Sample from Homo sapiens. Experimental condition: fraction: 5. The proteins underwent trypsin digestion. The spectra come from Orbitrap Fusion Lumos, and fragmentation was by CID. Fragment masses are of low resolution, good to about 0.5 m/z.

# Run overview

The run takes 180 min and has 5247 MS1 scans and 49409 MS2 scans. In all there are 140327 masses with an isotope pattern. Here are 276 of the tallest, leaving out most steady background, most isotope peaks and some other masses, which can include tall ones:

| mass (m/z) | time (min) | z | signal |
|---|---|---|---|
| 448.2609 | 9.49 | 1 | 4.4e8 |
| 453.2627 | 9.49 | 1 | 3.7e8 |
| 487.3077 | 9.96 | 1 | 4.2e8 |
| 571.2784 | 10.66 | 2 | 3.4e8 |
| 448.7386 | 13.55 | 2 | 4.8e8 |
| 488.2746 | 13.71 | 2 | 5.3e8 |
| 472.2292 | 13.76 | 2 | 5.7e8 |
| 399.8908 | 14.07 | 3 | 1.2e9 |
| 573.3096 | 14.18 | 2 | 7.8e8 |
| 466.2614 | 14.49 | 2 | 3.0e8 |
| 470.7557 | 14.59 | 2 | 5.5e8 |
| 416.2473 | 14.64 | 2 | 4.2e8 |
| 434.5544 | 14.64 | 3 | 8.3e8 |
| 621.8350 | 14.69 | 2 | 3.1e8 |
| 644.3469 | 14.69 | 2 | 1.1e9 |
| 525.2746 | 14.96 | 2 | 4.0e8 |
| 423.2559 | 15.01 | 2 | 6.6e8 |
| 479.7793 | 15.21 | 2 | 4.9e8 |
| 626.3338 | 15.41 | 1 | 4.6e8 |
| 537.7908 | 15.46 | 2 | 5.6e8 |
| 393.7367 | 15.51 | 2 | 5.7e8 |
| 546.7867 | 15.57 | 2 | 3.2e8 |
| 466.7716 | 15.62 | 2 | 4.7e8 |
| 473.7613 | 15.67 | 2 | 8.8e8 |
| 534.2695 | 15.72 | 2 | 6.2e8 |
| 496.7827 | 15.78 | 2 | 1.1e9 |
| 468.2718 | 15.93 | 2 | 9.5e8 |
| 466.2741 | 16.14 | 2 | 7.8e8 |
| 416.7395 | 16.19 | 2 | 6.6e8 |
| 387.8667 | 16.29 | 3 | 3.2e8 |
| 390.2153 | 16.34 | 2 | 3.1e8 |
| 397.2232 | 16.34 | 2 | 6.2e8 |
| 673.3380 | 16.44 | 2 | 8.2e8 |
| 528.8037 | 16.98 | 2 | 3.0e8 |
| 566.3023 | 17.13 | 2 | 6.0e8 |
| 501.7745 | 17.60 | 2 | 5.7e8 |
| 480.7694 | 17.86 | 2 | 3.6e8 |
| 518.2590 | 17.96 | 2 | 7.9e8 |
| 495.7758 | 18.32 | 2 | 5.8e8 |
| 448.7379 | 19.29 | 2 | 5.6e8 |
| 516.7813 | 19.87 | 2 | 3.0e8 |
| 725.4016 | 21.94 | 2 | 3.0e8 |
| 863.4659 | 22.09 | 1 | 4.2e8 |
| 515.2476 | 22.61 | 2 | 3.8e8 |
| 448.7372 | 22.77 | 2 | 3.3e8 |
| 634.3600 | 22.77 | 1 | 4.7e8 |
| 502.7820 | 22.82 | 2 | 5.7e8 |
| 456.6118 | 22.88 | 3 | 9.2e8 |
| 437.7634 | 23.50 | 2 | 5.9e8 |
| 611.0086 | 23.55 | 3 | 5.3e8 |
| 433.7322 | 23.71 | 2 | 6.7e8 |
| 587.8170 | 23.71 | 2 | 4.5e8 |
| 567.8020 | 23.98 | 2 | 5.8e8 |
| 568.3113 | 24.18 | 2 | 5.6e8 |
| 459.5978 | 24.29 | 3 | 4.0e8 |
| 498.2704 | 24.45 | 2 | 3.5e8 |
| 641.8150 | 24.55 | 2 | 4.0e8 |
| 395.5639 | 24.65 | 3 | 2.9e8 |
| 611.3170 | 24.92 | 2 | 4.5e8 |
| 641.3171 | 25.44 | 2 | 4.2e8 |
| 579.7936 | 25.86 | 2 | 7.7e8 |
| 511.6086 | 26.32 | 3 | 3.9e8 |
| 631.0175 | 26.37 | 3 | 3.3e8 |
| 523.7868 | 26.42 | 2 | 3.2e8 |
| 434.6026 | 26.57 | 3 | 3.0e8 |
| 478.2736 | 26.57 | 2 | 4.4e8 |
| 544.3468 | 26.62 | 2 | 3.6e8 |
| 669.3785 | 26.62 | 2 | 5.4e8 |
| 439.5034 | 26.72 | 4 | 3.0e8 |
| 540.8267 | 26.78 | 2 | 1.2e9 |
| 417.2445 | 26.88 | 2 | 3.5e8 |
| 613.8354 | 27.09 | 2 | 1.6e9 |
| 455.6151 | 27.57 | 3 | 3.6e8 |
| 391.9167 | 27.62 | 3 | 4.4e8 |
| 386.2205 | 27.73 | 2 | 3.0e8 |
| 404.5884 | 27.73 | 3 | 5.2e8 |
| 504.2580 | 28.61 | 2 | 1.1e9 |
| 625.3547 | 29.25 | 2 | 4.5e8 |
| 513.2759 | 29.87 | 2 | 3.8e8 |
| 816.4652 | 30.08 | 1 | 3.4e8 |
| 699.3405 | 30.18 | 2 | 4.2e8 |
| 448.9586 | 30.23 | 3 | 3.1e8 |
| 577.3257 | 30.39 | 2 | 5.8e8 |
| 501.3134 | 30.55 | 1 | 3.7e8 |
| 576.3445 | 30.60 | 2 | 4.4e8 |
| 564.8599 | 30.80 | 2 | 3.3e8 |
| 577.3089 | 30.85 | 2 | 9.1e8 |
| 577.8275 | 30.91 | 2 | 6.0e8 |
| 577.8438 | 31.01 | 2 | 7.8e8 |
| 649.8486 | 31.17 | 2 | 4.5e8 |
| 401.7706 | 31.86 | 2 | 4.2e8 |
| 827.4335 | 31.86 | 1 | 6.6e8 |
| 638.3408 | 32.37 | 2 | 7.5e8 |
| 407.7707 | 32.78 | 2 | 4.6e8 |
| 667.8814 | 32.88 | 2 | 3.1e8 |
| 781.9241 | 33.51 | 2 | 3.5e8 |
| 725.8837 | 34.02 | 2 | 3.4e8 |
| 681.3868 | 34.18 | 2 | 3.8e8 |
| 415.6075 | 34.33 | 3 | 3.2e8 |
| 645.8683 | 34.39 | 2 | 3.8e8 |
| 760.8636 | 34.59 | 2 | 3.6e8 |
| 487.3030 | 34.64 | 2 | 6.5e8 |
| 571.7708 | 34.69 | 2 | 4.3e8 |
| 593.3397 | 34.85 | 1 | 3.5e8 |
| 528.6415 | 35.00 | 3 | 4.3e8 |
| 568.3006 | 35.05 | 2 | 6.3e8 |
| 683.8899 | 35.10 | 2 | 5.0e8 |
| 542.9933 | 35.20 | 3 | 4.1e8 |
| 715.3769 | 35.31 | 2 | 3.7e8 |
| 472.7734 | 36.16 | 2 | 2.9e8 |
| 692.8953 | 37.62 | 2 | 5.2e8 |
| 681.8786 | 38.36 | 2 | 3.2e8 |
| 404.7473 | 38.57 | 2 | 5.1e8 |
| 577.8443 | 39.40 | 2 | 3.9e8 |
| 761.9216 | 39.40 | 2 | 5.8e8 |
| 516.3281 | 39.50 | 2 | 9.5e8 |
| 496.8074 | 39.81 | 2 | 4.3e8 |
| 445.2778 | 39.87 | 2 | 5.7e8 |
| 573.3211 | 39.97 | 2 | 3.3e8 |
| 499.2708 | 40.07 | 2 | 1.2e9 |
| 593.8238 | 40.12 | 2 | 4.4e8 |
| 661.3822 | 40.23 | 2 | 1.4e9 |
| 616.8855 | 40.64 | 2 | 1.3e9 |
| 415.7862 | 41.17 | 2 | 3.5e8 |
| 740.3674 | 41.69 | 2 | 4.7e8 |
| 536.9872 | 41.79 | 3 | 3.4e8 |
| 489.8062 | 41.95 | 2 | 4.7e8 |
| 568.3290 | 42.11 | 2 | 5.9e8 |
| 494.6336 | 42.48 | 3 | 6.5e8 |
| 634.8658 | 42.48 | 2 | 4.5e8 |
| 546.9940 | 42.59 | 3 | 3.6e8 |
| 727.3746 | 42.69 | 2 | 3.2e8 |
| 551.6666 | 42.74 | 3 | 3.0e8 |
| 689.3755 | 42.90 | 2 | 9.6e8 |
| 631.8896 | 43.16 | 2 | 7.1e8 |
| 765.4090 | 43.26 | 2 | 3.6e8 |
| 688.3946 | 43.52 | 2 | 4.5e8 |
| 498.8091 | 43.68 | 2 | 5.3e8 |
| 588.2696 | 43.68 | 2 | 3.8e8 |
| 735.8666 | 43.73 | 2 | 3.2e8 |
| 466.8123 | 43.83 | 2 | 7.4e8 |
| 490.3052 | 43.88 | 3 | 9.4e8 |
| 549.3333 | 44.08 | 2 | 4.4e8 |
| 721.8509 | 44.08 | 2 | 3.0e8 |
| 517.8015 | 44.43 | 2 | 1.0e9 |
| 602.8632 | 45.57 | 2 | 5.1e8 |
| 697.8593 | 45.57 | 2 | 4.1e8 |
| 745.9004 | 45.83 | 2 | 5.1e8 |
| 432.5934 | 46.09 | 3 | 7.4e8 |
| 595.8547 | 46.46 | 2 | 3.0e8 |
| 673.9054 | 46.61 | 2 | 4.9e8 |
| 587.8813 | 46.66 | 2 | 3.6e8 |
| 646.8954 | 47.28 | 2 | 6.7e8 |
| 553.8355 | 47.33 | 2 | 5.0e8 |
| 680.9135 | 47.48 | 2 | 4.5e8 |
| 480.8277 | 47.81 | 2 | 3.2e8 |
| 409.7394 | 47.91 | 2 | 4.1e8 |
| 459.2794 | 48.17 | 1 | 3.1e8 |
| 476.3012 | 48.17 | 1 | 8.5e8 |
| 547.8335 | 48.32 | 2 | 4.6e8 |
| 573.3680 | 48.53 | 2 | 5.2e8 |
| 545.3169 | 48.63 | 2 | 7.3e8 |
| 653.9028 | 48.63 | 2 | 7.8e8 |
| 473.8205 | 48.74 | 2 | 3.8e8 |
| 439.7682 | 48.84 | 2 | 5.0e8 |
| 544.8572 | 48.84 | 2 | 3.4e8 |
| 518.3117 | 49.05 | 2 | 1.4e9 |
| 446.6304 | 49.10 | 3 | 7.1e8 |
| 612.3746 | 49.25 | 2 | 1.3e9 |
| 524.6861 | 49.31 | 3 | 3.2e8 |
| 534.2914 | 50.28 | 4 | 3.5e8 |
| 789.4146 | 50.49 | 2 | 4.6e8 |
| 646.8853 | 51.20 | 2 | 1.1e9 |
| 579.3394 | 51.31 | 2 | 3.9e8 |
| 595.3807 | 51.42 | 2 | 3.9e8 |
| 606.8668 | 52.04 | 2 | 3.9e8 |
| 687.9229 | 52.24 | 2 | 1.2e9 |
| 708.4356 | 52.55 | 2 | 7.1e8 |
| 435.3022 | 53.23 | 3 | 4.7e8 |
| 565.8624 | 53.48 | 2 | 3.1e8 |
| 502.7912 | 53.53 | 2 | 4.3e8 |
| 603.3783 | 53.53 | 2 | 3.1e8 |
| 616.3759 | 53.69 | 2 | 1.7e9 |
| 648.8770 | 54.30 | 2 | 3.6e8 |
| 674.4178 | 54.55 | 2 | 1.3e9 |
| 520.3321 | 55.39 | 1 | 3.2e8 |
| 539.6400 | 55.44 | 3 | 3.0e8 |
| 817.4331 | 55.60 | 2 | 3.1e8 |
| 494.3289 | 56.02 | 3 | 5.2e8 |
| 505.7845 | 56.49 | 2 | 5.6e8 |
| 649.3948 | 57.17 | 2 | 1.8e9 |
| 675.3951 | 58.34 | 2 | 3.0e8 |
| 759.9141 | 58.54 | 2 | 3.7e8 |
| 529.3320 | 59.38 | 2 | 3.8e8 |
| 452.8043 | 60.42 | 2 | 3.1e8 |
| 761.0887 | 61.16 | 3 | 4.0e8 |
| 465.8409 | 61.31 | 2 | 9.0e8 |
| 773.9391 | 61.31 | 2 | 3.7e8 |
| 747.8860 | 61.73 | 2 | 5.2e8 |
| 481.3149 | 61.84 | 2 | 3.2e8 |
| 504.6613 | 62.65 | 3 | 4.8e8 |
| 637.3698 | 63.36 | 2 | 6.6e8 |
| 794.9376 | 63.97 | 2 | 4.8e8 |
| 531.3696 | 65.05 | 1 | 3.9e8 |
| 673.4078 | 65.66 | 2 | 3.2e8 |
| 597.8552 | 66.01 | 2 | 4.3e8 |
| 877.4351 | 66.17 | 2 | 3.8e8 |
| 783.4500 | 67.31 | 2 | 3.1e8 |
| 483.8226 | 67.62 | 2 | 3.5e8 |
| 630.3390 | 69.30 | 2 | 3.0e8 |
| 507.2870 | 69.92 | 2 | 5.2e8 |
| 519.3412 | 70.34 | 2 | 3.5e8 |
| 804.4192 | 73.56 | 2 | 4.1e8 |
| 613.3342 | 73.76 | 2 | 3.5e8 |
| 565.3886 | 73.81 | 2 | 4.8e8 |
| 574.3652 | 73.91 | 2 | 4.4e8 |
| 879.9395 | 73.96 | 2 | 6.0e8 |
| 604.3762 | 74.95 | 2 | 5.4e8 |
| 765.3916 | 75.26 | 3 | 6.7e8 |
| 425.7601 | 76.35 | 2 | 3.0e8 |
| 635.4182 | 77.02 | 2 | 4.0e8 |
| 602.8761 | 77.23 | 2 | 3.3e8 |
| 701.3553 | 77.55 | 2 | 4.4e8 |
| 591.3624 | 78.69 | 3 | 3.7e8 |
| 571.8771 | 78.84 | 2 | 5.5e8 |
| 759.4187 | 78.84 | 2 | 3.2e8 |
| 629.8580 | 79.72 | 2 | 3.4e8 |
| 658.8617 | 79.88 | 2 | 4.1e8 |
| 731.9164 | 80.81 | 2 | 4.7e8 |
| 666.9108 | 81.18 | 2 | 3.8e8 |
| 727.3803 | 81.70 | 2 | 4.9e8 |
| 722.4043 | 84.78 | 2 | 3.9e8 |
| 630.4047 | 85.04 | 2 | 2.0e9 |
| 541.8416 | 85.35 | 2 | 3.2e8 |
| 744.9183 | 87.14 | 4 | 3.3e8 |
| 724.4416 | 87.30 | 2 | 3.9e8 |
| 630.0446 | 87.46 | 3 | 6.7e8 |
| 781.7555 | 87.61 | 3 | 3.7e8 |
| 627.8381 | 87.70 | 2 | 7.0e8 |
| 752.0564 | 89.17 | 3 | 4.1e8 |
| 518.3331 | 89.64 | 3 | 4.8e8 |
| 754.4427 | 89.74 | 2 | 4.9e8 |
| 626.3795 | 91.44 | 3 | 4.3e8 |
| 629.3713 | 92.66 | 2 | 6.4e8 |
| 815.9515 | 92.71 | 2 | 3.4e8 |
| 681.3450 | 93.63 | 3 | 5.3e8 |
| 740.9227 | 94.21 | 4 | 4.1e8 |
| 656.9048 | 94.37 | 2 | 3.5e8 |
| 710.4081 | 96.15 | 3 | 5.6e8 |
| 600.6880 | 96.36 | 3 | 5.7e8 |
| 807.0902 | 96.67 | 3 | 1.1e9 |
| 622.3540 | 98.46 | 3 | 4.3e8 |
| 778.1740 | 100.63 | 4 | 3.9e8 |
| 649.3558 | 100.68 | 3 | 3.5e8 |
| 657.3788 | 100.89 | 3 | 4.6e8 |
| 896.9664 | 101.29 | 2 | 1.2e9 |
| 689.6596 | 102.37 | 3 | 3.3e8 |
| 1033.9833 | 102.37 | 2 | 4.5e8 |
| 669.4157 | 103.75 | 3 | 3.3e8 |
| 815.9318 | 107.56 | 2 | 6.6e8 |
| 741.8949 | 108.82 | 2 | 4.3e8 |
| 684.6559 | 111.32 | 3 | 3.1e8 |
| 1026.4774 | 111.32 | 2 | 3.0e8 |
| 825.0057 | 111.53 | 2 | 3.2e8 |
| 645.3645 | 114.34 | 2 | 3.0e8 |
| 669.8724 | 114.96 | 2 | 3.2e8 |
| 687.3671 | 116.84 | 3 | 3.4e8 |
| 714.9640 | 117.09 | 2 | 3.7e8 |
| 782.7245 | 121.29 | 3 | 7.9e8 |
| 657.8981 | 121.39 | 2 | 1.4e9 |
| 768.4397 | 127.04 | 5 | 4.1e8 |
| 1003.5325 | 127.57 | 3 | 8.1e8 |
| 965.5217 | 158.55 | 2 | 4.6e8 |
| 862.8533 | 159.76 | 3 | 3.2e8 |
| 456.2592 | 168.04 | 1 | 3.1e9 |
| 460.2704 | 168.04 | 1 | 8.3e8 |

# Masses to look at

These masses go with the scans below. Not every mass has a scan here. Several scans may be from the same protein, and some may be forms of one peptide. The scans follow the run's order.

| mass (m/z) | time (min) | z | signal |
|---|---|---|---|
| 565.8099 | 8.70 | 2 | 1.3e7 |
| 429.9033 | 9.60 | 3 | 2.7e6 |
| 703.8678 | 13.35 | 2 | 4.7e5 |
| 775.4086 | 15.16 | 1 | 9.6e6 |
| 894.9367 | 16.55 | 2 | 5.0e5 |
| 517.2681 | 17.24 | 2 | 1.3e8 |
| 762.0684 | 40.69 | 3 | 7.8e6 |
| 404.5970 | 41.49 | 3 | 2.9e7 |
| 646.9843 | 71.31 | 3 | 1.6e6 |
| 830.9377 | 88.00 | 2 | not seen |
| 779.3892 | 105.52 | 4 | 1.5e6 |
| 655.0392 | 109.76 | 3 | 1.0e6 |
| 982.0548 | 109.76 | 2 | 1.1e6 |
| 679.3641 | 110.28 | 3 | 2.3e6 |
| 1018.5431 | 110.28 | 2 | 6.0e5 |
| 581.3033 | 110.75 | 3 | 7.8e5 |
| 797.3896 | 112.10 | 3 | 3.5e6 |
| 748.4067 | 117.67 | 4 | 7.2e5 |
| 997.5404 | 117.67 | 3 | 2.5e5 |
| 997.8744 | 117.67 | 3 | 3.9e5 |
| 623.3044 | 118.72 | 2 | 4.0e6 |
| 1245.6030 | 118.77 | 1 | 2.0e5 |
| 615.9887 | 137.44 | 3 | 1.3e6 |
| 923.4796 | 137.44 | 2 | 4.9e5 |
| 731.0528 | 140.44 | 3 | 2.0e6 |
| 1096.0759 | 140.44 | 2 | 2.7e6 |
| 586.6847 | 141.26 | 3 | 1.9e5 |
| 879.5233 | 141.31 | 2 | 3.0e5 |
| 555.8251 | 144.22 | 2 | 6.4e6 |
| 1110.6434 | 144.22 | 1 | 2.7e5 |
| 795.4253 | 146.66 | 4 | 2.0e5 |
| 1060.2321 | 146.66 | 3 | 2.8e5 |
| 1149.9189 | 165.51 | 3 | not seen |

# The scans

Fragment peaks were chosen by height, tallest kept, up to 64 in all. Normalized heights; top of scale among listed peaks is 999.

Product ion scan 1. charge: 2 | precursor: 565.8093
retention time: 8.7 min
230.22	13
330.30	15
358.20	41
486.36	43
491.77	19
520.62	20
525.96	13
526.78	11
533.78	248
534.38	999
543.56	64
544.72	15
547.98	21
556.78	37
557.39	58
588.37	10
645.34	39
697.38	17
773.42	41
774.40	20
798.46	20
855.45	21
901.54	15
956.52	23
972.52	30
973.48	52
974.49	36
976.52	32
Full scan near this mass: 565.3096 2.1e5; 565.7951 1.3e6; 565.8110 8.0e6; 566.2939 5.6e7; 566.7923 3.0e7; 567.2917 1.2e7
Matched peaks:
m/z 330.30: a1
m/z 358.20: b1
m/z 486.36: b2
m/z 556.78: prec-H2O^2
m/z 645.34: y7
m/z 697.38: b5
m/z 773.42: y8
m/z 774.40: y8 M+1
m/z 798.46: b6
m/z 855.45: b7
m/z 956.52: b8
Leading candidate: [TMT6plex]-QQGPGTGTR, probability 99%

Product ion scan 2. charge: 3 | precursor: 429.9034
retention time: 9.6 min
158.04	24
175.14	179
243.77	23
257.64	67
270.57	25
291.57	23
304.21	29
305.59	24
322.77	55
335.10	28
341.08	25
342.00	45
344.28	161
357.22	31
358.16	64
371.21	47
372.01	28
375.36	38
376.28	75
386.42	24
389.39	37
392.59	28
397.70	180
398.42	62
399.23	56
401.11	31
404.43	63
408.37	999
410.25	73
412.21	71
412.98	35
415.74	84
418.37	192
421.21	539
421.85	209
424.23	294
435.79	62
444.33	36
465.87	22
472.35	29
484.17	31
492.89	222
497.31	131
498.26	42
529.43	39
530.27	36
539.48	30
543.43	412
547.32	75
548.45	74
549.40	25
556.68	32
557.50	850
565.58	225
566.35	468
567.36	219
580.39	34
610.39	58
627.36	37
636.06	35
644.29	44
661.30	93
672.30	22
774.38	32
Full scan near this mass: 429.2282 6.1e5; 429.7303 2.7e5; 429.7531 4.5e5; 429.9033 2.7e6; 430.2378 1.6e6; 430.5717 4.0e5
Matched peaks:
m/z 175.14: y1
m/z 304.21: y2
m/z 358.16: b1
m/z 418.37: y3
m/z 424.23: prec-H2O^3
m/z 492.89: b6^2
m/z 497.31: b2-NH3
m/z 498.26: b2-NH3 M+1
m/z 547.32: y4
m/z 557.50: b7^2
m/z 627.36: b3
m/z 661.30: y5
m/z 774.38: y6
Leading candidate: [TMT6plex]-QRLNENER, probability 99%

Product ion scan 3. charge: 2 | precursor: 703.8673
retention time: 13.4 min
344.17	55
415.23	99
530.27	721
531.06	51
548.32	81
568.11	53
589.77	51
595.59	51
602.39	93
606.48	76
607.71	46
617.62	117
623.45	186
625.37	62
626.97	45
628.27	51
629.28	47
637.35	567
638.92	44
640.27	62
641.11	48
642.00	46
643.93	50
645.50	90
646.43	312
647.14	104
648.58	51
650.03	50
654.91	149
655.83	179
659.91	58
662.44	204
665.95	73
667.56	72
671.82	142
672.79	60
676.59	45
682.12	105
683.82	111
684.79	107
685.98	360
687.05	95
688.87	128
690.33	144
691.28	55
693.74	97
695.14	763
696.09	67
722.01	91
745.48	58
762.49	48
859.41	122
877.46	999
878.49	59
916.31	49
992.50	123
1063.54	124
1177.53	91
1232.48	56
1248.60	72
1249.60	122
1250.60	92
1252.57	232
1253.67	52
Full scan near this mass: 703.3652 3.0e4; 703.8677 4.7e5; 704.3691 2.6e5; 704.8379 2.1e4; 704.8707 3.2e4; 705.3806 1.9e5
Matched peaks:
m/z 344.17: b1
m/z 415.23: b2
m/z 530.27: b3
m/z 548.32: y3
m/z 637.35: b8^2
m/z 662.44: y4
m/z 695.14: prec-H2O^2
m/z 745.48: b5
m/z 859.41: b6
m/z 877.46: y6
m/z 878.49: y6 M+1
m/z 916.31: b7
m/z 992.50: y7
m/z 1063.54: y8
Leading candidate: [TMT6plex]-NADSQNGK[TMT6plex]D, probability 99%

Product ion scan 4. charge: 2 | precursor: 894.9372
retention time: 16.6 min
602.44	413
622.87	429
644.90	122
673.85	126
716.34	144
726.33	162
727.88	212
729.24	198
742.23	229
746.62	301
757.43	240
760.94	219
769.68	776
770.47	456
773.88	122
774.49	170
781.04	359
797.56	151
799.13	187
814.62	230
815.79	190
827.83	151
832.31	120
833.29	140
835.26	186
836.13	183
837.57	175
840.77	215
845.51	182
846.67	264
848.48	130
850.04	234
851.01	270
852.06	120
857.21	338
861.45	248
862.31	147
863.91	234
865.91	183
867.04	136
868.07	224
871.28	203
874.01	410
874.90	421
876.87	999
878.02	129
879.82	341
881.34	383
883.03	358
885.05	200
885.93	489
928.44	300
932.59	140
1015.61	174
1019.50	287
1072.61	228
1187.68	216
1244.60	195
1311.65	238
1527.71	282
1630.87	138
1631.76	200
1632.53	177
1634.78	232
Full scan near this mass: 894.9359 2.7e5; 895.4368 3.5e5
Matched peaks:
m/z 602.44: b6
m/z 622.87: y14^2
m/z 774.49: y8
m/z 861.45: y9
m/z 862.31: y9 M+1
m/z 885.93: prec-H2O^2
m/z 928.44: b10
m/z 932.59: y10
m/z 1015.61: b11
m/z 1019.50: y11
m/z 1072.61: b12
m/z 1187.68: y13
m/z 1244.60: y14
m/z 1311.65: b15
m/z 1527.71: b17
Leading candidate: [TMT6plex]-GSGGGGPASASGPAASESR, probability 99%

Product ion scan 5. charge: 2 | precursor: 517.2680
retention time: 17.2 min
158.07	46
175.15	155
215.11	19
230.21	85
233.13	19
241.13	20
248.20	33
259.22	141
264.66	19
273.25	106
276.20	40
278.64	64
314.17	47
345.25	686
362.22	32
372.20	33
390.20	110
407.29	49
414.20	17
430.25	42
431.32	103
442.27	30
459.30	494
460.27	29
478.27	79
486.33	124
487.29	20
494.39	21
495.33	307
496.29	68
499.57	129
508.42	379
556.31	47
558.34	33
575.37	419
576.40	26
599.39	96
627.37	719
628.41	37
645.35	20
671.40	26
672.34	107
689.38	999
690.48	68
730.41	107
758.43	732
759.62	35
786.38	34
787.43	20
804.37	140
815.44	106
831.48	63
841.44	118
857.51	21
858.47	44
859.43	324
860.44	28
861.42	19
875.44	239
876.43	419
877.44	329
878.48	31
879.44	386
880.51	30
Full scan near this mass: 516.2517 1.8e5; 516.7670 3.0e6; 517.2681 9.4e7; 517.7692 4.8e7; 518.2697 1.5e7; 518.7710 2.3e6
Matched peaks:
m/z 158.07: y1-NH3
m/z 175.15: y1
m/z 259.22: y2-NH3
m/z 276.20: y2
m/z 345.25: b1
m/z 390.20: y3-NH3
m/z 407.29: y3
m/z 431.32: a2
m/z 442.27: b2-NH3
m/z 459.30: b2
m/z 478.27: y4
m/z 508.42: prec-H2O^2
m/z 556.31: b3
m/z 558.34: y5-NH3
m/z 575.37: y5
m/z 576.40: y5 M+1
m/z 599.39: a4
m/z 627.37: b4
m/z 628.41: b4 M+1
m/z 671.40: y6-H2O
m/z 672.34: y6-NH3
m/z 689.38: y6
m/z 690.48: y6 M+1
m/z 730.41: a5
m/z 758.43: b5
m/z 759.62: b5 M+1
m/z 831.48: a6
m/z 841.44: b6-H2O
m/z 859.43: b6
m/z 860.44: b6 M+1
Leading candidate: [TMT6plex]-DNPAMTR, probability 99%

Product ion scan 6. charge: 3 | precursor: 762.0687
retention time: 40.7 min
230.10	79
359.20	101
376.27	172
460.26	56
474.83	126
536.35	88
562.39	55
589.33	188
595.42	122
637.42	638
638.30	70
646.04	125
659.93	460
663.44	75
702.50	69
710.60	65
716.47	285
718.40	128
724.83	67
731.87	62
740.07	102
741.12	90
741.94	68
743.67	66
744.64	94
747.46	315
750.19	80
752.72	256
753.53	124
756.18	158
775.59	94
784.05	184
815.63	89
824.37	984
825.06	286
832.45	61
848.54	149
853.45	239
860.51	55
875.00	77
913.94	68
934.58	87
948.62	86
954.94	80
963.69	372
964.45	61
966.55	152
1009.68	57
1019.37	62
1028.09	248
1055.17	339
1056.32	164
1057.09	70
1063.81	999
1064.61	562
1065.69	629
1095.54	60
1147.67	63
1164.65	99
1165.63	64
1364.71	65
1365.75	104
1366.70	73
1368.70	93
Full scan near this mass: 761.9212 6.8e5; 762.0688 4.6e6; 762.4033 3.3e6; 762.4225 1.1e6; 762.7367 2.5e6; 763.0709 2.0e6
Matched peaks:
m/z 359.20: b1
m/z 376.27: y1
m/z 460.26: b2
m/z 474.83: y6-H2O^2
m/z 536.35: y2
m/z 589.33: b3
m/z 595.42: b6^2
m/z 637.42: y3
m/z 638.30: y3 M+1
m/z 659.93: b7^2
m/z 716.47: b8^2
m/z 718.40: b4
m/z 756.18: prec-H2O^3
m/z 784.05: y9^2
m/z 815.63: b10-H2O^2
m/z 824.37: b10^2
m/z 832.45: b5
m/z 848.54: y10^2
m/z 853.45: y5
m/z 875.00: b11^2
m/z 963.69: y12^2
m/z 966.55: y6
m/z 1095.54: y7
Leading candidate: [TMT6plex]-ETEENK[TMT6plex]ELTDTC[Carbamidomethyl]K[TMT6plex], probability 99%

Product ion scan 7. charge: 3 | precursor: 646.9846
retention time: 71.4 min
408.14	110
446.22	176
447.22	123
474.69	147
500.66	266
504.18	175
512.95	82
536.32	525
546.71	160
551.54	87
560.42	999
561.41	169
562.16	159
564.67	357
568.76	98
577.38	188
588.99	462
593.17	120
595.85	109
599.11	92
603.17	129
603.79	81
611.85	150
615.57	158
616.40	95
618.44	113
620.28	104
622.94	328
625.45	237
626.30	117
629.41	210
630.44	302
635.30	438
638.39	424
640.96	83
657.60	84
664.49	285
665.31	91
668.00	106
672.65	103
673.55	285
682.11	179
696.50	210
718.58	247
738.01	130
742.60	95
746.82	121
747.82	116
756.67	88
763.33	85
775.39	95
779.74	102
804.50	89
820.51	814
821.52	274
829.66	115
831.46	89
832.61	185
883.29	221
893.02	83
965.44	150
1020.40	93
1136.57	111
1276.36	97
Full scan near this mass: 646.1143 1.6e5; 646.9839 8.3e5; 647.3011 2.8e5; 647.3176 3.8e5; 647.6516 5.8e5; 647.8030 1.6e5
Matched peaks:
m/z 446.22: y4
m/z 560.42: b7^2
m/z 577.38: y5
m/z 588.99: b8^2
m/z 615.57: b3
m/z 638.39: b9^2
m/z 664.49: y6
m/z 665.31: y6 M+1
m/z 682.11: b10^2
m/z 763.33: y7
m/z 820.51: y8
m/z 821.52: y8 M+1
m/z 832.61: b13^2
m/z 883.29: b14^2
m/z 1020.40: b6
Leading candidate: [TMT6plex]-QEQMC[Carbamidomethyl]NVGVSMGLTR, probability 99%

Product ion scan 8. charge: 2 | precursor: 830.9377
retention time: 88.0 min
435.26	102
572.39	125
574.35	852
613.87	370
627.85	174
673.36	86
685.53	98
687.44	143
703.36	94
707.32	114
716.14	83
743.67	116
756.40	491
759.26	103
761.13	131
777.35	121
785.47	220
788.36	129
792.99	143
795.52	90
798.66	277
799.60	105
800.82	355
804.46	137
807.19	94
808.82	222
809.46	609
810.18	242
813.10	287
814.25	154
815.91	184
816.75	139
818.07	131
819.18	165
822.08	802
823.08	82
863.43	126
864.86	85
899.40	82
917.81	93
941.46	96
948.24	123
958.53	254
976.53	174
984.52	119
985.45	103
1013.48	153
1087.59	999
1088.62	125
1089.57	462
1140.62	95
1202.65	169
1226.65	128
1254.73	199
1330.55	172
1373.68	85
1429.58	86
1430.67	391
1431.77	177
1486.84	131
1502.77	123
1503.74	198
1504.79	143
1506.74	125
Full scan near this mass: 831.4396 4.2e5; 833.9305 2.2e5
Matched peaks:
m/z 435.26: y3
m/z 572.39: y4
m/z 574.35: b3
m/z 613.87: b8^2
m/z 685.53: y5
m/z 703.36: b4
m/z 798.66: y6
m/z 799.60: y6 M+1
m/z 822.08: prec-H2O^2
m/z 863.43: b5
m/z 958.53: y7 or b6-H2O
m/z 976.53: b6
m/z 1087.59: y8
m/z 1088.62: y8 M+1
m/z 1089.57: b7
m/z 1202.65: y9
m/z 1226.65: b8
m/z 1330.55: y10
m/z 1373.68: b9
m/z 1486.84: b10
Leading candidate: [TMT6plex]-TQDEC[Carbamidomethyl]ILHFLR, probability 99%

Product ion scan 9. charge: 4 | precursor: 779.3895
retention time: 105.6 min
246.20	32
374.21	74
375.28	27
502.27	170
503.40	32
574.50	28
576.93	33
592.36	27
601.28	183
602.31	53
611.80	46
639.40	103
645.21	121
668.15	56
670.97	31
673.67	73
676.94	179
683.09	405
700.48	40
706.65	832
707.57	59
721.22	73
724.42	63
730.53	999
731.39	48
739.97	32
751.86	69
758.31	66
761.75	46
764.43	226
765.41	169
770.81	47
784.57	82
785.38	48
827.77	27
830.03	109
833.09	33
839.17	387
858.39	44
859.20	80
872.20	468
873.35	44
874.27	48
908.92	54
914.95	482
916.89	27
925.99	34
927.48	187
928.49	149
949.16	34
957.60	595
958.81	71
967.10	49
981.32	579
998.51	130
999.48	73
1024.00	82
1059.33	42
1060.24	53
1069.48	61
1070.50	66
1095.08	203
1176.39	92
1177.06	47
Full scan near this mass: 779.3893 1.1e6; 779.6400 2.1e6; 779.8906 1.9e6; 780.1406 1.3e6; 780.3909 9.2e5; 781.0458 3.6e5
Matched peaks:
m/z 246.20: y2
m/z 374.21: y3
m/z 502.27: y4
m/z 503.40: y4 M+1
m/z 601.28: y5
m/z 602.31: y5 M+1
m/z 645.21: b12^3
m/z 683.09: b13^3
m/z 706.65: b14^3
m/z 764.43: y6
m/z 784.57: b16^3
m/z 839.17: b17^3
m/z 872.20: b18^3
m/z 914.95: b19^3
m/z 927.48: y7
m/z 967.10: b12^2
m/z 998.51: y8
m/z 999.48: y8 M+1
m/z 1024.00: b13^2
m/z 1069.48: y9
m/z 1176.39: b16^2
Leading candidate: [TMT6plex]-DHEK[TMT6plex]DQMTC[Carbamidomethyl]LDTLAAYYVQQAR, probability 99%

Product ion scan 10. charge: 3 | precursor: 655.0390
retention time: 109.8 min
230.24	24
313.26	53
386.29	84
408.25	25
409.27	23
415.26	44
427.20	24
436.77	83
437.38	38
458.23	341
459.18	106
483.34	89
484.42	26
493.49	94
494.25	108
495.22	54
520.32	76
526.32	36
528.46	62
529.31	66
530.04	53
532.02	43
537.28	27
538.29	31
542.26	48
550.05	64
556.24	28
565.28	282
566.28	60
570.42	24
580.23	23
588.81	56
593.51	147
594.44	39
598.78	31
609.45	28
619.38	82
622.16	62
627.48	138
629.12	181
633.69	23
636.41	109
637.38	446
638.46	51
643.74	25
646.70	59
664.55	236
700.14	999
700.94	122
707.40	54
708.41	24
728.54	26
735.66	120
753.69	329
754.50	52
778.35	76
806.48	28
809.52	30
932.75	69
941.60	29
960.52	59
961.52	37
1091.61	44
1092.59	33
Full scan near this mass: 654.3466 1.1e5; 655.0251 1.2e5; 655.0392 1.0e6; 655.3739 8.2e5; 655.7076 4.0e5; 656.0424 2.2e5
Matched peaks:
m/z 408.25: y5^2
m/z 436.77: y6^2
m/z 458.23: y4
m/z 459.18: y4 M+1
m/z 493.49: y7^2
m/z 494.25: b2
m/z 550.05: y8^2
m/z 565.28: b3
m/z 566.28: b3 M+1
m/z 593.51: y9^2
m/z 629.12: y10^2
m/z 636.41: b4
m/z 664.55: y11^2
m/z 700.14: y12^2
m/z 707.40: b5
m/z 708.41: b5 M+1
m/z 735.66: y13^2
m/z 753.69: b11^2
m/z 778.35: b6
m/z 960.52: b8-H2O
m/z 961.52: b8-H2O M+1
m/z 1091.61: b9
m/z 1092.59: b9 M+1
Leading candidate: [TMT6plex]-LC[Trioxidation]AAAASILGK[TMT6plex]PADR, probability 90%

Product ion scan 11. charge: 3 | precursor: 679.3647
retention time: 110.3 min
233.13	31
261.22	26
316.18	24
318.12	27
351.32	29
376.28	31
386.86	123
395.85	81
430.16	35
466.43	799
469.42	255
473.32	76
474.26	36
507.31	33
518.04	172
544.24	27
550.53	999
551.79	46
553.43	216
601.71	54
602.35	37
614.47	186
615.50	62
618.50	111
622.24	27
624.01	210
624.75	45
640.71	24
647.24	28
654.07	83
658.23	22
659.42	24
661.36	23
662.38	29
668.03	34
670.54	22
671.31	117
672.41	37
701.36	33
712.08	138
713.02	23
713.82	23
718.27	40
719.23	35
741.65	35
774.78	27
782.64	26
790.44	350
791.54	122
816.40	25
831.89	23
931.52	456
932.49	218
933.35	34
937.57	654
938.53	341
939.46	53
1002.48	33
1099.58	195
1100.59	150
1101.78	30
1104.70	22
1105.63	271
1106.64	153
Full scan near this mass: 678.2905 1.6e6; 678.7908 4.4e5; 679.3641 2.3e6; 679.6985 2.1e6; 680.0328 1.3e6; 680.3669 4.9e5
Matched peaks:
m/z 316.18: y3-NH3
m/z 395.85: b5^2
m/z 466.43: y9^2
m/z 469.42: b6^2
m/z 518.04: b7^2
m/z 550.53: y11^2
m/z 553.43: b8^2
m/z 614.47: y6
m/z 615.50: y6 M+1
m/z 618.50: b3
m/z 624.01: y12^2
m/z 659.42: y13^2
m/z 671.31: y7
m/z 672.41: y7 M+1
m/z 712.08: b11^2
m/z 790.44: b5
m/z 791.54: b5 M+1
m/z 816.40: y8-H2O
m/z 931.52: y9 or b16^2
m/z 937.57: b6
m/z 938.53: b6 M+1
m/z 1002.48: y10
m/z 1099.58: y11
m/z 1100.59: y11 M+1
m/z 1105.63: b8
m/z 1106.64: b8 M+1
Leading candidate: [TMT6plex]-LFQTAFPAPYGPSPASR, probability 99%

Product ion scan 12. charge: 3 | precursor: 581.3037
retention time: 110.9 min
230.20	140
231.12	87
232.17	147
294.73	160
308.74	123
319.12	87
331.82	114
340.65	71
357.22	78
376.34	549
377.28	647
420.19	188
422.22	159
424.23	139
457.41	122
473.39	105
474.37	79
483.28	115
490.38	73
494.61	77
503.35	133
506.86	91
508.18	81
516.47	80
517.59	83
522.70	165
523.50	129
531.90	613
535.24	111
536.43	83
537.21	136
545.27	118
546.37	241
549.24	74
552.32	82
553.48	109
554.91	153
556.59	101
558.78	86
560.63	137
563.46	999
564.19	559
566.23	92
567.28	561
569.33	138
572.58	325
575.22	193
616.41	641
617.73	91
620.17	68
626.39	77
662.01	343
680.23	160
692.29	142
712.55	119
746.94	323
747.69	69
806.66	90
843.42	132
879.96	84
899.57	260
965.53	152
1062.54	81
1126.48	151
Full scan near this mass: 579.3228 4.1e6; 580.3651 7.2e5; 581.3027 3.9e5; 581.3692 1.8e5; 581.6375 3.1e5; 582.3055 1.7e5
Matched peaks:
m/z 232.17: y2
m/z 319.12: y3
m/z 340.65: y6^2
m/z 357.22: b4^2
m/z 420.19: y4
m/z 422.22: y7^2
m/z 503.35: b2
m/z 531.90: b6^2
m/z 549.24: y5-H2O
m/z 563.46: y9^2
m/z 567.28: y5
m/z 616.41: b3
m/z 620.17: y10^2
m/z 662.01: b8^2
m/z 680.23: y6
m/z 712.55: b9^2
m/z 746.94: b10-H2O^2
m/z 843.42: y7
m/z 899.57: b5
m/z 1062.54: b6
m/z 1126.48: y9
Leading candidate: [TMT6plex]-C[Carbamidomethyl]IIPWYIM[Oxidation]TSGR, probability 99%

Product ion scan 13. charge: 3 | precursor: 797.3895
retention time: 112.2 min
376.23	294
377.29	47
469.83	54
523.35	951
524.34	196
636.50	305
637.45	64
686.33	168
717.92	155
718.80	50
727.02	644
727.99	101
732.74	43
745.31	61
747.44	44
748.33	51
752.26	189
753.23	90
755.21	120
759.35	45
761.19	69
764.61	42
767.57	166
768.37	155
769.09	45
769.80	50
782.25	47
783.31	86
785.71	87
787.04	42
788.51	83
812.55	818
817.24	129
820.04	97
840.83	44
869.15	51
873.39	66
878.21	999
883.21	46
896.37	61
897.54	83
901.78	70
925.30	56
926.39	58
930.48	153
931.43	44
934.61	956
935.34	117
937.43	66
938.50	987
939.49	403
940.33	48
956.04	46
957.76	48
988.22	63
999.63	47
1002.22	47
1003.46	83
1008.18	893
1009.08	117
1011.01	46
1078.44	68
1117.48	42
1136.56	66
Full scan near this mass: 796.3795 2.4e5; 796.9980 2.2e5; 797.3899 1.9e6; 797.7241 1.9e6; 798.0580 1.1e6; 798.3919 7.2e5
Matched peaks:
m/z 376.23: y1
m/z 377.29: y1 M+1
m/z 523.35: y2
m/z 524.34: y2 M+1
m/z 636.50: y3
m/z 637.45: y3 M+1
m/z 717.92: y10-H2O^2
m/z 727.02: y10^2
m/z 752.26: b4
m/z 753.23: b4 M+1
m/z 767.57: y4
m/z 812.55: b11^2
m/z 820.04: y11^2
m/z 878.21: b12^2
m/z 934.61: b13^2
m/z 938.50: b5
m/z 939.49: b5 M+1
m/z 1008.18: b14^2
m/z 1136.56: b7
Leading candidate: [TMT6plex]-C[Carbamidomethyl]AQYWPTDDQEMLFK[TMT6plex], probability 99%

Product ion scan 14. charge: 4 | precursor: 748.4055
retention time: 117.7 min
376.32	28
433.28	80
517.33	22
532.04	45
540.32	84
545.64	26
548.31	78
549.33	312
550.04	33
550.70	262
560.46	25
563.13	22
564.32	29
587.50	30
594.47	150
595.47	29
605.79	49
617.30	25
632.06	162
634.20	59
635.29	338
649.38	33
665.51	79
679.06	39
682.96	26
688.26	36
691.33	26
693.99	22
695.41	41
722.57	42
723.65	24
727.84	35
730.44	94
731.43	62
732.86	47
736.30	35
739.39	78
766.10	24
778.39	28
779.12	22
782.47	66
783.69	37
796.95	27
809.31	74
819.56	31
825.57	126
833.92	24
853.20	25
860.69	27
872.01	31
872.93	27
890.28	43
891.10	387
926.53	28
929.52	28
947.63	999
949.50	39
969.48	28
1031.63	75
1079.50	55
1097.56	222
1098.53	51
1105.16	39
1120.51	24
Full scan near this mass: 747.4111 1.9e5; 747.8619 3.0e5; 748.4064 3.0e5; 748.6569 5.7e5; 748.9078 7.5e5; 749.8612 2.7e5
Matched peaks:
m/z 376.32: y1
m/z 433.28: y2
m/z 548.31: y3
m/z 549.33: y8^2
m/z 587.50: b1
m/z 695.41: y4
m/z 782.47: y5
m/z 825.57: b10^2
m/z 891.10: b11^2
m/z 947.63: b12^2
m/z 1097.56: y8
m/z 1098.53: y8 M+1
Leading candidate: [TMT6plex]-K[TMT6plex]ENVIFFQQGMLPAM[Oxidation]SFDGK[TMT6plex], probability 99%

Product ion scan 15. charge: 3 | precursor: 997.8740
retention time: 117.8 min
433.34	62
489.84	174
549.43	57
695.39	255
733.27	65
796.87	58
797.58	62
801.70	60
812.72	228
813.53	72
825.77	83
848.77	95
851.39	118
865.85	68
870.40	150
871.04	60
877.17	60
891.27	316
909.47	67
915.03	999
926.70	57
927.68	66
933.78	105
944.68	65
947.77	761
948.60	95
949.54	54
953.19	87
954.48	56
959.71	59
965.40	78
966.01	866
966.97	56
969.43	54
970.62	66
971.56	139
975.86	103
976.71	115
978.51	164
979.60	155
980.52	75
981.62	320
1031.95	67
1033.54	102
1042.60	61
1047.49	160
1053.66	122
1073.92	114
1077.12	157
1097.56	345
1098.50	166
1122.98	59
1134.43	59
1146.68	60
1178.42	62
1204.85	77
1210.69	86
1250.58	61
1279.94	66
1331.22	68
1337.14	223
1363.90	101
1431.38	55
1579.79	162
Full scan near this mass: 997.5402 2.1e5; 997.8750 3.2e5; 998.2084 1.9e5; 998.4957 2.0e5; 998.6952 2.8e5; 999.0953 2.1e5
Matched peaks:
m/z 433.34: y2
m/z 549.43: y8^2
m/z 695.39: y4
m/z 796.87: b9^2
m/z 825.77: b10^2
m/z 891.27: b11^2
m/z 947.77: b12^2
m/z 966.01: y15-H2O^2
m/z 1042.60: b5
m/z 1097.56: y8
m/z 1098.50: y8 M+1
m/z 1210.69: y9
m/z 1279.94: b18^2
Leading candidate: [TMT6plex]-K[TMT6plex]ENVIFFQQGMLPAM[Oxidation]SFDGK[TMT6plex] picked at isotope +1, probability 98%

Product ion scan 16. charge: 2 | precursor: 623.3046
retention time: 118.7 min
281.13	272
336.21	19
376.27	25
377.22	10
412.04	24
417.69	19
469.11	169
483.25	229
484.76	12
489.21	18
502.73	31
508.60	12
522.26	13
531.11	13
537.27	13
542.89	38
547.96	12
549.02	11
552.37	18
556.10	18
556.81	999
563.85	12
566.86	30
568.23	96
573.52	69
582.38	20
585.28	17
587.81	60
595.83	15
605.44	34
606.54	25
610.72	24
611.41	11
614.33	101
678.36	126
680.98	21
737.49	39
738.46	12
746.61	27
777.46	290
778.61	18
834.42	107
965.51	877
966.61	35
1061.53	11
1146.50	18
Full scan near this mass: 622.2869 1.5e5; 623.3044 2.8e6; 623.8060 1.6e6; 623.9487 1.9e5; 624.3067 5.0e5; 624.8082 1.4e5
Matched peaks:
m/z 281.13: y2
m/z 412.04: y3
m/z 469.11: y4
m/z 568.23: y5
m/z 614.33: prec-H2O^2
m/z 678.36: b4
m/z 777.46: b5
m/z 778.61: b5 M+1
m/z 834.42: b6
m/z 965.51: b7
m/z 966.61: b7 M+1
Leading candidate: [TMT6plex]-YDGLVGMFD, probability 99%

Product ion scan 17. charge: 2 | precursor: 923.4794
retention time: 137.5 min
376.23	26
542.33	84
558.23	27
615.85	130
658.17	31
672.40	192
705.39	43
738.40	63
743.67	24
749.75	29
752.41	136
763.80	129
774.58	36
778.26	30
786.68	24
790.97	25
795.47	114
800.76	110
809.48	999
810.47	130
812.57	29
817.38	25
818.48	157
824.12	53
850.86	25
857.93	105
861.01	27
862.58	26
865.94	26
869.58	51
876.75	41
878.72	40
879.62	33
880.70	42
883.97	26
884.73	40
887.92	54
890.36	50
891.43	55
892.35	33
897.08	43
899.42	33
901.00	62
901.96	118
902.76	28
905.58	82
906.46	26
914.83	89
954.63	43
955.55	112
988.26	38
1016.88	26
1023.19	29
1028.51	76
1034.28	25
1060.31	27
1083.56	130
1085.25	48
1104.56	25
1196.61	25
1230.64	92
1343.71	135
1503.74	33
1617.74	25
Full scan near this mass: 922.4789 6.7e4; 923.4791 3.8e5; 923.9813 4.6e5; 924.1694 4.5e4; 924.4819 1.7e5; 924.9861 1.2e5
Matched peaks:
m/z 542.33: b7^2
m/z 558.23: b3
m/z 615.85: b8^2
m/z 672.40: b9^2
m/z 705.39: b4
m/z 752.41: b10^2
m/z 809.48: b11^2
m/z 818.48: b5
m/z 857.93: b12^2
m/z 891.43: y7
m/z 892.35: y7 M+1
m/z 955.55: b6
m/z 1028.51: y8
m/z 1083.56: b7
m/z 1230.64: b8
m/z 1343.71: b9
m/z 1503.74: b10
m/z 1617.74: b11
Leading candidate: [TMT6plex]-AQEFIHQFLC[Carbamidomethyl]NPL, probability 99%

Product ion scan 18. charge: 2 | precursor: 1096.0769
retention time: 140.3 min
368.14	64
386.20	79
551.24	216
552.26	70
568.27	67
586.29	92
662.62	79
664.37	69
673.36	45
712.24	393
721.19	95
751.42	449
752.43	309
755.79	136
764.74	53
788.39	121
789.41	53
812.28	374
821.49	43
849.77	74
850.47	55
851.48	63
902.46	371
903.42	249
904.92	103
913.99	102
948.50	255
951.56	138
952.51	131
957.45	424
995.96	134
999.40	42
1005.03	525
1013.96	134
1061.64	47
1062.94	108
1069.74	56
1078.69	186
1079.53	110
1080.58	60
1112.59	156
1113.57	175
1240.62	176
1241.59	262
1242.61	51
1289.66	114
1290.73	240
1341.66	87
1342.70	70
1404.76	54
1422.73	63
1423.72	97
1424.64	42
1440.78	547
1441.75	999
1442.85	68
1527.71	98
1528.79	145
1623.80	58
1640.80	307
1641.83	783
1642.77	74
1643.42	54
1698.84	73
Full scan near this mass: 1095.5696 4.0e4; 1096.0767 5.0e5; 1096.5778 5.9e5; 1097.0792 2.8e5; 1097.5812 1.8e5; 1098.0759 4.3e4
Matched peaks:
m/z 551.24: y5
m/z 552.26: y5 M+1
m/z 664.37: y6
m/z 673.36: b4
m/z 751.42: y7
m/z 788.39: b5
m/z 789.41: b5 M+1
m/z 850.47: y8
m/z 902.46: b6
m/z 903.42: b6 M+1
m/z 951.56: y9
m/z 999.40: b7
m/z 1061.64: y10-H2O
m/z 1112.59: b8
m/z 1240.62: b9
m/z 1289.66: y12
m/z 1341.66: b10
m/z 1342.70: b10 M+1
m/z 1422.73: b11-H2O
m/z 1423.72: b11-NH3
m/z 1424.64: b11-NH3 M+1
m/z 1440.78: b11
m/z 1527.71: b12
m/z 1623.80: b13-NH3
m/z 1640.80: b13
Leading candidate: [TMT6plex]-SENLDNPIQTVSLGQSLF, probability 99%

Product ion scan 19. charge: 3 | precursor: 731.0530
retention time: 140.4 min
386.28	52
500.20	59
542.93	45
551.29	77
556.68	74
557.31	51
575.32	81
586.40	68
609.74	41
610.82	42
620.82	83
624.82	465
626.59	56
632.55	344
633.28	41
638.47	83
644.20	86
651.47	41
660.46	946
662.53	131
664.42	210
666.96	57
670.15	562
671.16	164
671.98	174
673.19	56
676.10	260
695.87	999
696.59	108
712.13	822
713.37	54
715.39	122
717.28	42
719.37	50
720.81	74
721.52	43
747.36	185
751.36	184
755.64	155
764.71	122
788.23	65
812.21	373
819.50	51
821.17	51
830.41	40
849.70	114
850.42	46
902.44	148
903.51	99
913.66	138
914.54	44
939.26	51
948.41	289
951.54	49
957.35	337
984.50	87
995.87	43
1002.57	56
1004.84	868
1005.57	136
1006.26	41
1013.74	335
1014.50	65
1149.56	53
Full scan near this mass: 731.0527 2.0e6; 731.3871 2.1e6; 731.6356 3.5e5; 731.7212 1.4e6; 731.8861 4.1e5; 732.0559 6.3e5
The same neutral mass as scan 18, in a different charge state and at about the same time. Shared peaks include scan 18's b6, y5, y6, y7, y8 and y9.
Matched peaks:
m/z 551.29: y5
m/z 620.82: b9^2
m/z 662.53: b10-H2O^2
m/z 664.42: y6
m/z 712.13: b11-H2O^2
m/z 751.36: y7
m/z 755.64: b12-H2O^2
m/z 764.71: b12^2
m/z 812.21: b13-H2O^2
m/z 821.17: b13^2
m/z 849.70: b14^2
m/z 850.42: y8
m/z 902.44: b6
m/z 903.51: b6 M+1
m/z 913.66: b15^2
m/z 951.54: y9
m/z 957.35: b16^2
m/z 1004.84: b17-H2O^2
m/z 1013.74: b17^2
Leading candidate: [TMT6plex]-SENLDNPIQTVSLGQSLF, probability 90%

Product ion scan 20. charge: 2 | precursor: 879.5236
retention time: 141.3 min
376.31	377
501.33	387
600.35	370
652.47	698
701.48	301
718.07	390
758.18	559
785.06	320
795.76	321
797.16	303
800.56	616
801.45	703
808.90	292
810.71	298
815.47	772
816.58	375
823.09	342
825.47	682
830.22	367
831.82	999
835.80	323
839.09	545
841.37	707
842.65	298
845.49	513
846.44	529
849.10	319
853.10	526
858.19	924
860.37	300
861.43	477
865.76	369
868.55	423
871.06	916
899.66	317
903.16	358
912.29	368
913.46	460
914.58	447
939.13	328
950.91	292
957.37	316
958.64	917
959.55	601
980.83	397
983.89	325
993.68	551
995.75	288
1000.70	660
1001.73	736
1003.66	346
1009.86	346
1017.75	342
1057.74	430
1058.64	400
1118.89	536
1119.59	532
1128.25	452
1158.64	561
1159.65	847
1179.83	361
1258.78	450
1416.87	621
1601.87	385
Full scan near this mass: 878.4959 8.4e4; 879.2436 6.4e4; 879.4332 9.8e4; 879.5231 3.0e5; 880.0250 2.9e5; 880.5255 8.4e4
Matched peaks:
m/z 501.33: b3
m/z 600.35: b4
m/z 701.48: b5
m/z 800.56: b6
m/z 845.49: y7
m/z 958.64: y8
m/z 959.55: y8 M+1
m/z 1000.70: b8
m/z 1057.74: y9
m/z 1158.64: y10
Leading candidate: [TMT6plex]-LGTVTVISPLELMR, probability 90%

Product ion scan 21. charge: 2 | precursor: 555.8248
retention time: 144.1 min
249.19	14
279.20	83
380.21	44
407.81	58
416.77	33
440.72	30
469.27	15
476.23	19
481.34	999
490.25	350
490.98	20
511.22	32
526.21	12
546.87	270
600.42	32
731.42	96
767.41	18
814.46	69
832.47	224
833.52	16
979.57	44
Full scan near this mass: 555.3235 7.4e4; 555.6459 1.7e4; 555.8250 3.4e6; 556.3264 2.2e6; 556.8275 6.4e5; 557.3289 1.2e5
Matched peaks:
m/z 279.20: y2
m/z 380.21: y3
m/z 511.22: y4
m/z 546.87: prec-H2O^2
m/z 600.42: b4
m/z 731.42: b5
m/z 814.46: b6-H2O
m/z 832.47: b6
m/z 833.52: b6 M+1
m/z 979.57: b7
Leading candidate: [TMT6plex]-IGTVMTFL, probability 99%

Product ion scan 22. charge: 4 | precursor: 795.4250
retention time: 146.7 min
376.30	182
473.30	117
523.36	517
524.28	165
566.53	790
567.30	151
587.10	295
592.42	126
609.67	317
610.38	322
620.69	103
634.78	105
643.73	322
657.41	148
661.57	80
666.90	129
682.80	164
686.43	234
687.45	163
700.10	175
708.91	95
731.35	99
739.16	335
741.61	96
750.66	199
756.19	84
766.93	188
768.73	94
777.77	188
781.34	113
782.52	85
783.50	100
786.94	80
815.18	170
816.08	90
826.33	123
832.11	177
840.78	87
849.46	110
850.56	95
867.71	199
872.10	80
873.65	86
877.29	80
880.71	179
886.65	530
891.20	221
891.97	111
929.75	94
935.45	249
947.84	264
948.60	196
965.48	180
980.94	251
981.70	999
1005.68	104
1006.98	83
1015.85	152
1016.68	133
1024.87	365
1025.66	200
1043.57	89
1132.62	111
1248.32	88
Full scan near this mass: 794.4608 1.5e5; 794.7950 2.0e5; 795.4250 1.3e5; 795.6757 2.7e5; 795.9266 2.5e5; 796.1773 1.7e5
Matched peaks:
m/z 376.30: y1
m/z 523.36: y2
m/z 524.28: y2 M+1
m/z 566.53: y7^2
m/z 657.41: b4
m/z 686.43: y3
m/z 750.66: b12^2
m/z 815.18: b13-H2O^2
m/z 840.78: y12^2
m/z 849.46: y4
m/z 867.71: b14^2
m/z 886.65: b6
m/z 891.20: y13^2
m/z 947.84: y14^2
m/z 1024.87: b17^2
Leading candidate: [TMT6plex]-SNLLTQDNGILTFSNLSPGQYYFK[TMT6plex], probability 99%

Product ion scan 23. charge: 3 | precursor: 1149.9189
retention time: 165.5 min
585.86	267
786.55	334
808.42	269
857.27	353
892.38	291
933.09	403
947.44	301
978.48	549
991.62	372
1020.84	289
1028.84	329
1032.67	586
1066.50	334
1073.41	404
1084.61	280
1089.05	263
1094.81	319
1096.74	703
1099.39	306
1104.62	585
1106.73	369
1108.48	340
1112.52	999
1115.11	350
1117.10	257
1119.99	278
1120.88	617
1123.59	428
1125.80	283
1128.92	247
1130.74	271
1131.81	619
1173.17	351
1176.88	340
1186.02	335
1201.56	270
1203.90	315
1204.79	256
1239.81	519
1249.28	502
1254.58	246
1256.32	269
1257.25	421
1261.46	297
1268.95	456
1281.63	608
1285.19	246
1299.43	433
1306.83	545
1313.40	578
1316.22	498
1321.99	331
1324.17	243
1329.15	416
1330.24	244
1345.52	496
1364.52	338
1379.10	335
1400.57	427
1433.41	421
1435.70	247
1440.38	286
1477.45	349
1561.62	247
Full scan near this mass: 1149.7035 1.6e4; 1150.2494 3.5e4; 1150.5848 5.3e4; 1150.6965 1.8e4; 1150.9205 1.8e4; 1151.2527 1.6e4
Matched peaks: none made
Leading candidate: unassigned

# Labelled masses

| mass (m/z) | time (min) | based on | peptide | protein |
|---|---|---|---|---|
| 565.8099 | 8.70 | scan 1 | [TMT6plex]-QQGPGTGTR | TAF6L |
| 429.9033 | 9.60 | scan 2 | [TMT6plex]-QRLNENER | PTPN2 |
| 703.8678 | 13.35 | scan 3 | [TMT6plex]-NADSQNGK[TMT6plex]D | UAP1 |
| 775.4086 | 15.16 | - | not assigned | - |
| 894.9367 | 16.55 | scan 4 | [TMT6plex]-GSGGGGPASASGPAASESR | TAF6L |
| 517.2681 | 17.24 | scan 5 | [TMT6plex]-DNPAMTR | HARS1 |
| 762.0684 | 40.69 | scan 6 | [TMT6plex]-ETEENK[TMT6plex]ELTDTC[Carbamidomethyl]K[TMT6plex] | SMARCC1 |
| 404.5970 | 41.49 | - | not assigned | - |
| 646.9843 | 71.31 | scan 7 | [TMT6plex]-QEQMC[Carbamidomethyl]NVGVSMGLTR | GNL3 |
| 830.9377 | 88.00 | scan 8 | [TMT6plex]-TQDEC[Carbamidomethyl]ILHFLR | SMARCC1 (or a close relative) |
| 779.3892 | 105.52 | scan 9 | [TMT6plex]-DHEK[TMT6plex]DQMTC[Carbamidomethyl]LDTLAAYYVQQAR | CTR9 |
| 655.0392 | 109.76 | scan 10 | [TMT6plex]-LC[Trioxidation]AAAASILGK[TMT6plex]PADR | DDT (or a close relative) |
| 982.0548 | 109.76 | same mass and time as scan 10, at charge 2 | [TMT6plex]-LC[Trioxidation]AAAASILGK[TMT6plex]PADR | DDT (or a close relative) |
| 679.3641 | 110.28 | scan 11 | [TMT6plex]-LFQTAFPAPYGPSPASR | TAF6L |
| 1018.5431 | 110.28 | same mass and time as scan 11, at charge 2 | [TMT6plex]-LFQTAFPAPYGPSPASR | TAF6L |
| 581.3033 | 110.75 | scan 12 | [TMT6plex]-C[Carbamidomethyl]IIPWYIM[Oxidation]TSGR | UAP1 |
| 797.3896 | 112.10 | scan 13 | [TMT6plex]-C[Carbamidomethyl]AQYWPTDDQEMLFK[TMT6plex] | PTPN2 |
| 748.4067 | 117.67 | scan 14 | [TMT6plex]-K[TMT6plex]ENVIFFQQGMLPAM[Oxidation]SFDGK[TMT6plex] | UAP1 |
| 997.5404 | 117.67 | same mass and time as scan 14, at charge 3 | [TMT6plex]-K[TMT6plex]ENVIFFQQGMLPAM[Oxidation]SFDGK[TMT6plex] | UAP1 |
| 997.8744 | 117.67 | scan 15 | [TMT6plex]-K[TMT6plex]ENVIFFQQGMLPAM[Oxidation]SFDGK[TMT6plex] picked at isotope +1 | UAP1 |
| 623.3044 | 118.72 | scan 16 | [TMT6plex]-YDGLVGMFD | HARS1 (or a close relative) |
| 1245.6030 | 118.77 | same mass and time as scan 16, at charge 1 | [TMT6plex]-YDGLVGMFD | HARS1 (or a close relative) |
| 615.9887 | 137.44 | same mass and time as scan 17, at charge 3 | [TMT6plex]-AQEFIHQFLC[Carbamidomethyl]NPL | INPP5B |
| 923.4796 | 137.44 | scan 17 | [TMT6plex]-AQEFIHQFLC[Carbamidomethyl]NPL | INPP5B |
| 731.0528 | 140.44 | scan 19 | [TMT6plex]-SENLDNPIQTVSLGQSLF | NOMO2 (or a close relative) |
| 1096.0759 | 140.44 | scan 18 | [TMT6plex]-SENLDNPIQTVSLGQSLF | NOMO2 (or a close relative) |
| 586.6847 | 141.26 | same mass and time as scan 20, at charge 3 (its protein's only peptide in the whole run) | [TMT6plex]-LGTVTVISPLELMR | SLC25A39 (rests on one peptide) |
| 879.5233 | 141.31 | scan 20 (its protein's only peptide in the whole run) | [TMT6plex]-LGTVTVISPLELMR | SLC25A39 (rests on one peptide) |
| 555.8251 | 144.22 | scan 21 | [TMT6plex]-IGTVMTFL | DDT |
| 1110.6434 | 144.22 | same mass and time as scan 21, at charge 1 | [TMT6plex]-IGTVMTFL | DDT |
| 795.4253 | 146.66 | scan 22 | [TMT6plex]-SNLLTQDNGILTFSNLSPGQYYFK[TMT6plex] | NOMO2 (or a close relative) |
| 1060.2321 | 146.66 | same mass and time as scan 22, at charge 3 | [TMT6plex]-SNLLTQDNGILTFSNLSPGQYYFK[TMT6plex] | NOMO2 (or a close relative) |
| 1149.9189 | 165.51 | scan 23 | not assigned | - |

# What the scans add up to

- Scans 1, 4 and 11: 3 peptides of TAF6-like RNA polymerase II p300/CBP-associated factor-associated factor 65 kDa subunit 6L (TAF6L, Q9Y6J9). These scans cover residues 504-522, 536-544 and 577-593 of its 622 residues.
- Scans 2 and 13: 2 peptides of Tyrosine-protein phosphatase non-receptor type 2 (PTPN2, P17706). These scans cover residues 123-137 and 370-377 of its 415 residues.
- Scans 3, 12, 14 and 15: 3 peptides of UDP-N-acetylhexosamine pyrophosphorylase (UAP1, Q16222). These scans cover residues 158-169, 188-207 and 408-416 of its 522 residues.
- Scans 5 and 16: 2 peptides of Histidine--tRNA ligase, cytoplasmic (HARS1, P12081). These scans cover residues 159-165 and 363-371 of its 509 residues. 1 of the peptides could also come from a close relative.
- Scans 6 and 8: 2 peptides of SWI/SNF complex subunit SMARCC1 (SMARCC1, Q92922). These scans cover residues 653-663 and 834-846 of its 1105 residues. 1 of the peptides could also come from a close relative.
- Scans 10 and 21: 2 peptides of D-dopachrome decarboxylase (DDT, P30046). These scans cover residues 23-37 and 111-118 of its 118 residues. 1 of the peptides could also come from a close relative.
- Scans 18, 19 and 22: 2 peptides of BOS complex subunit NOMO2 (NOMO2, Q5JPE7). These scans cover residues 904-927 and 1080-1097 of its 1267 residues. Each could also come from a close relative.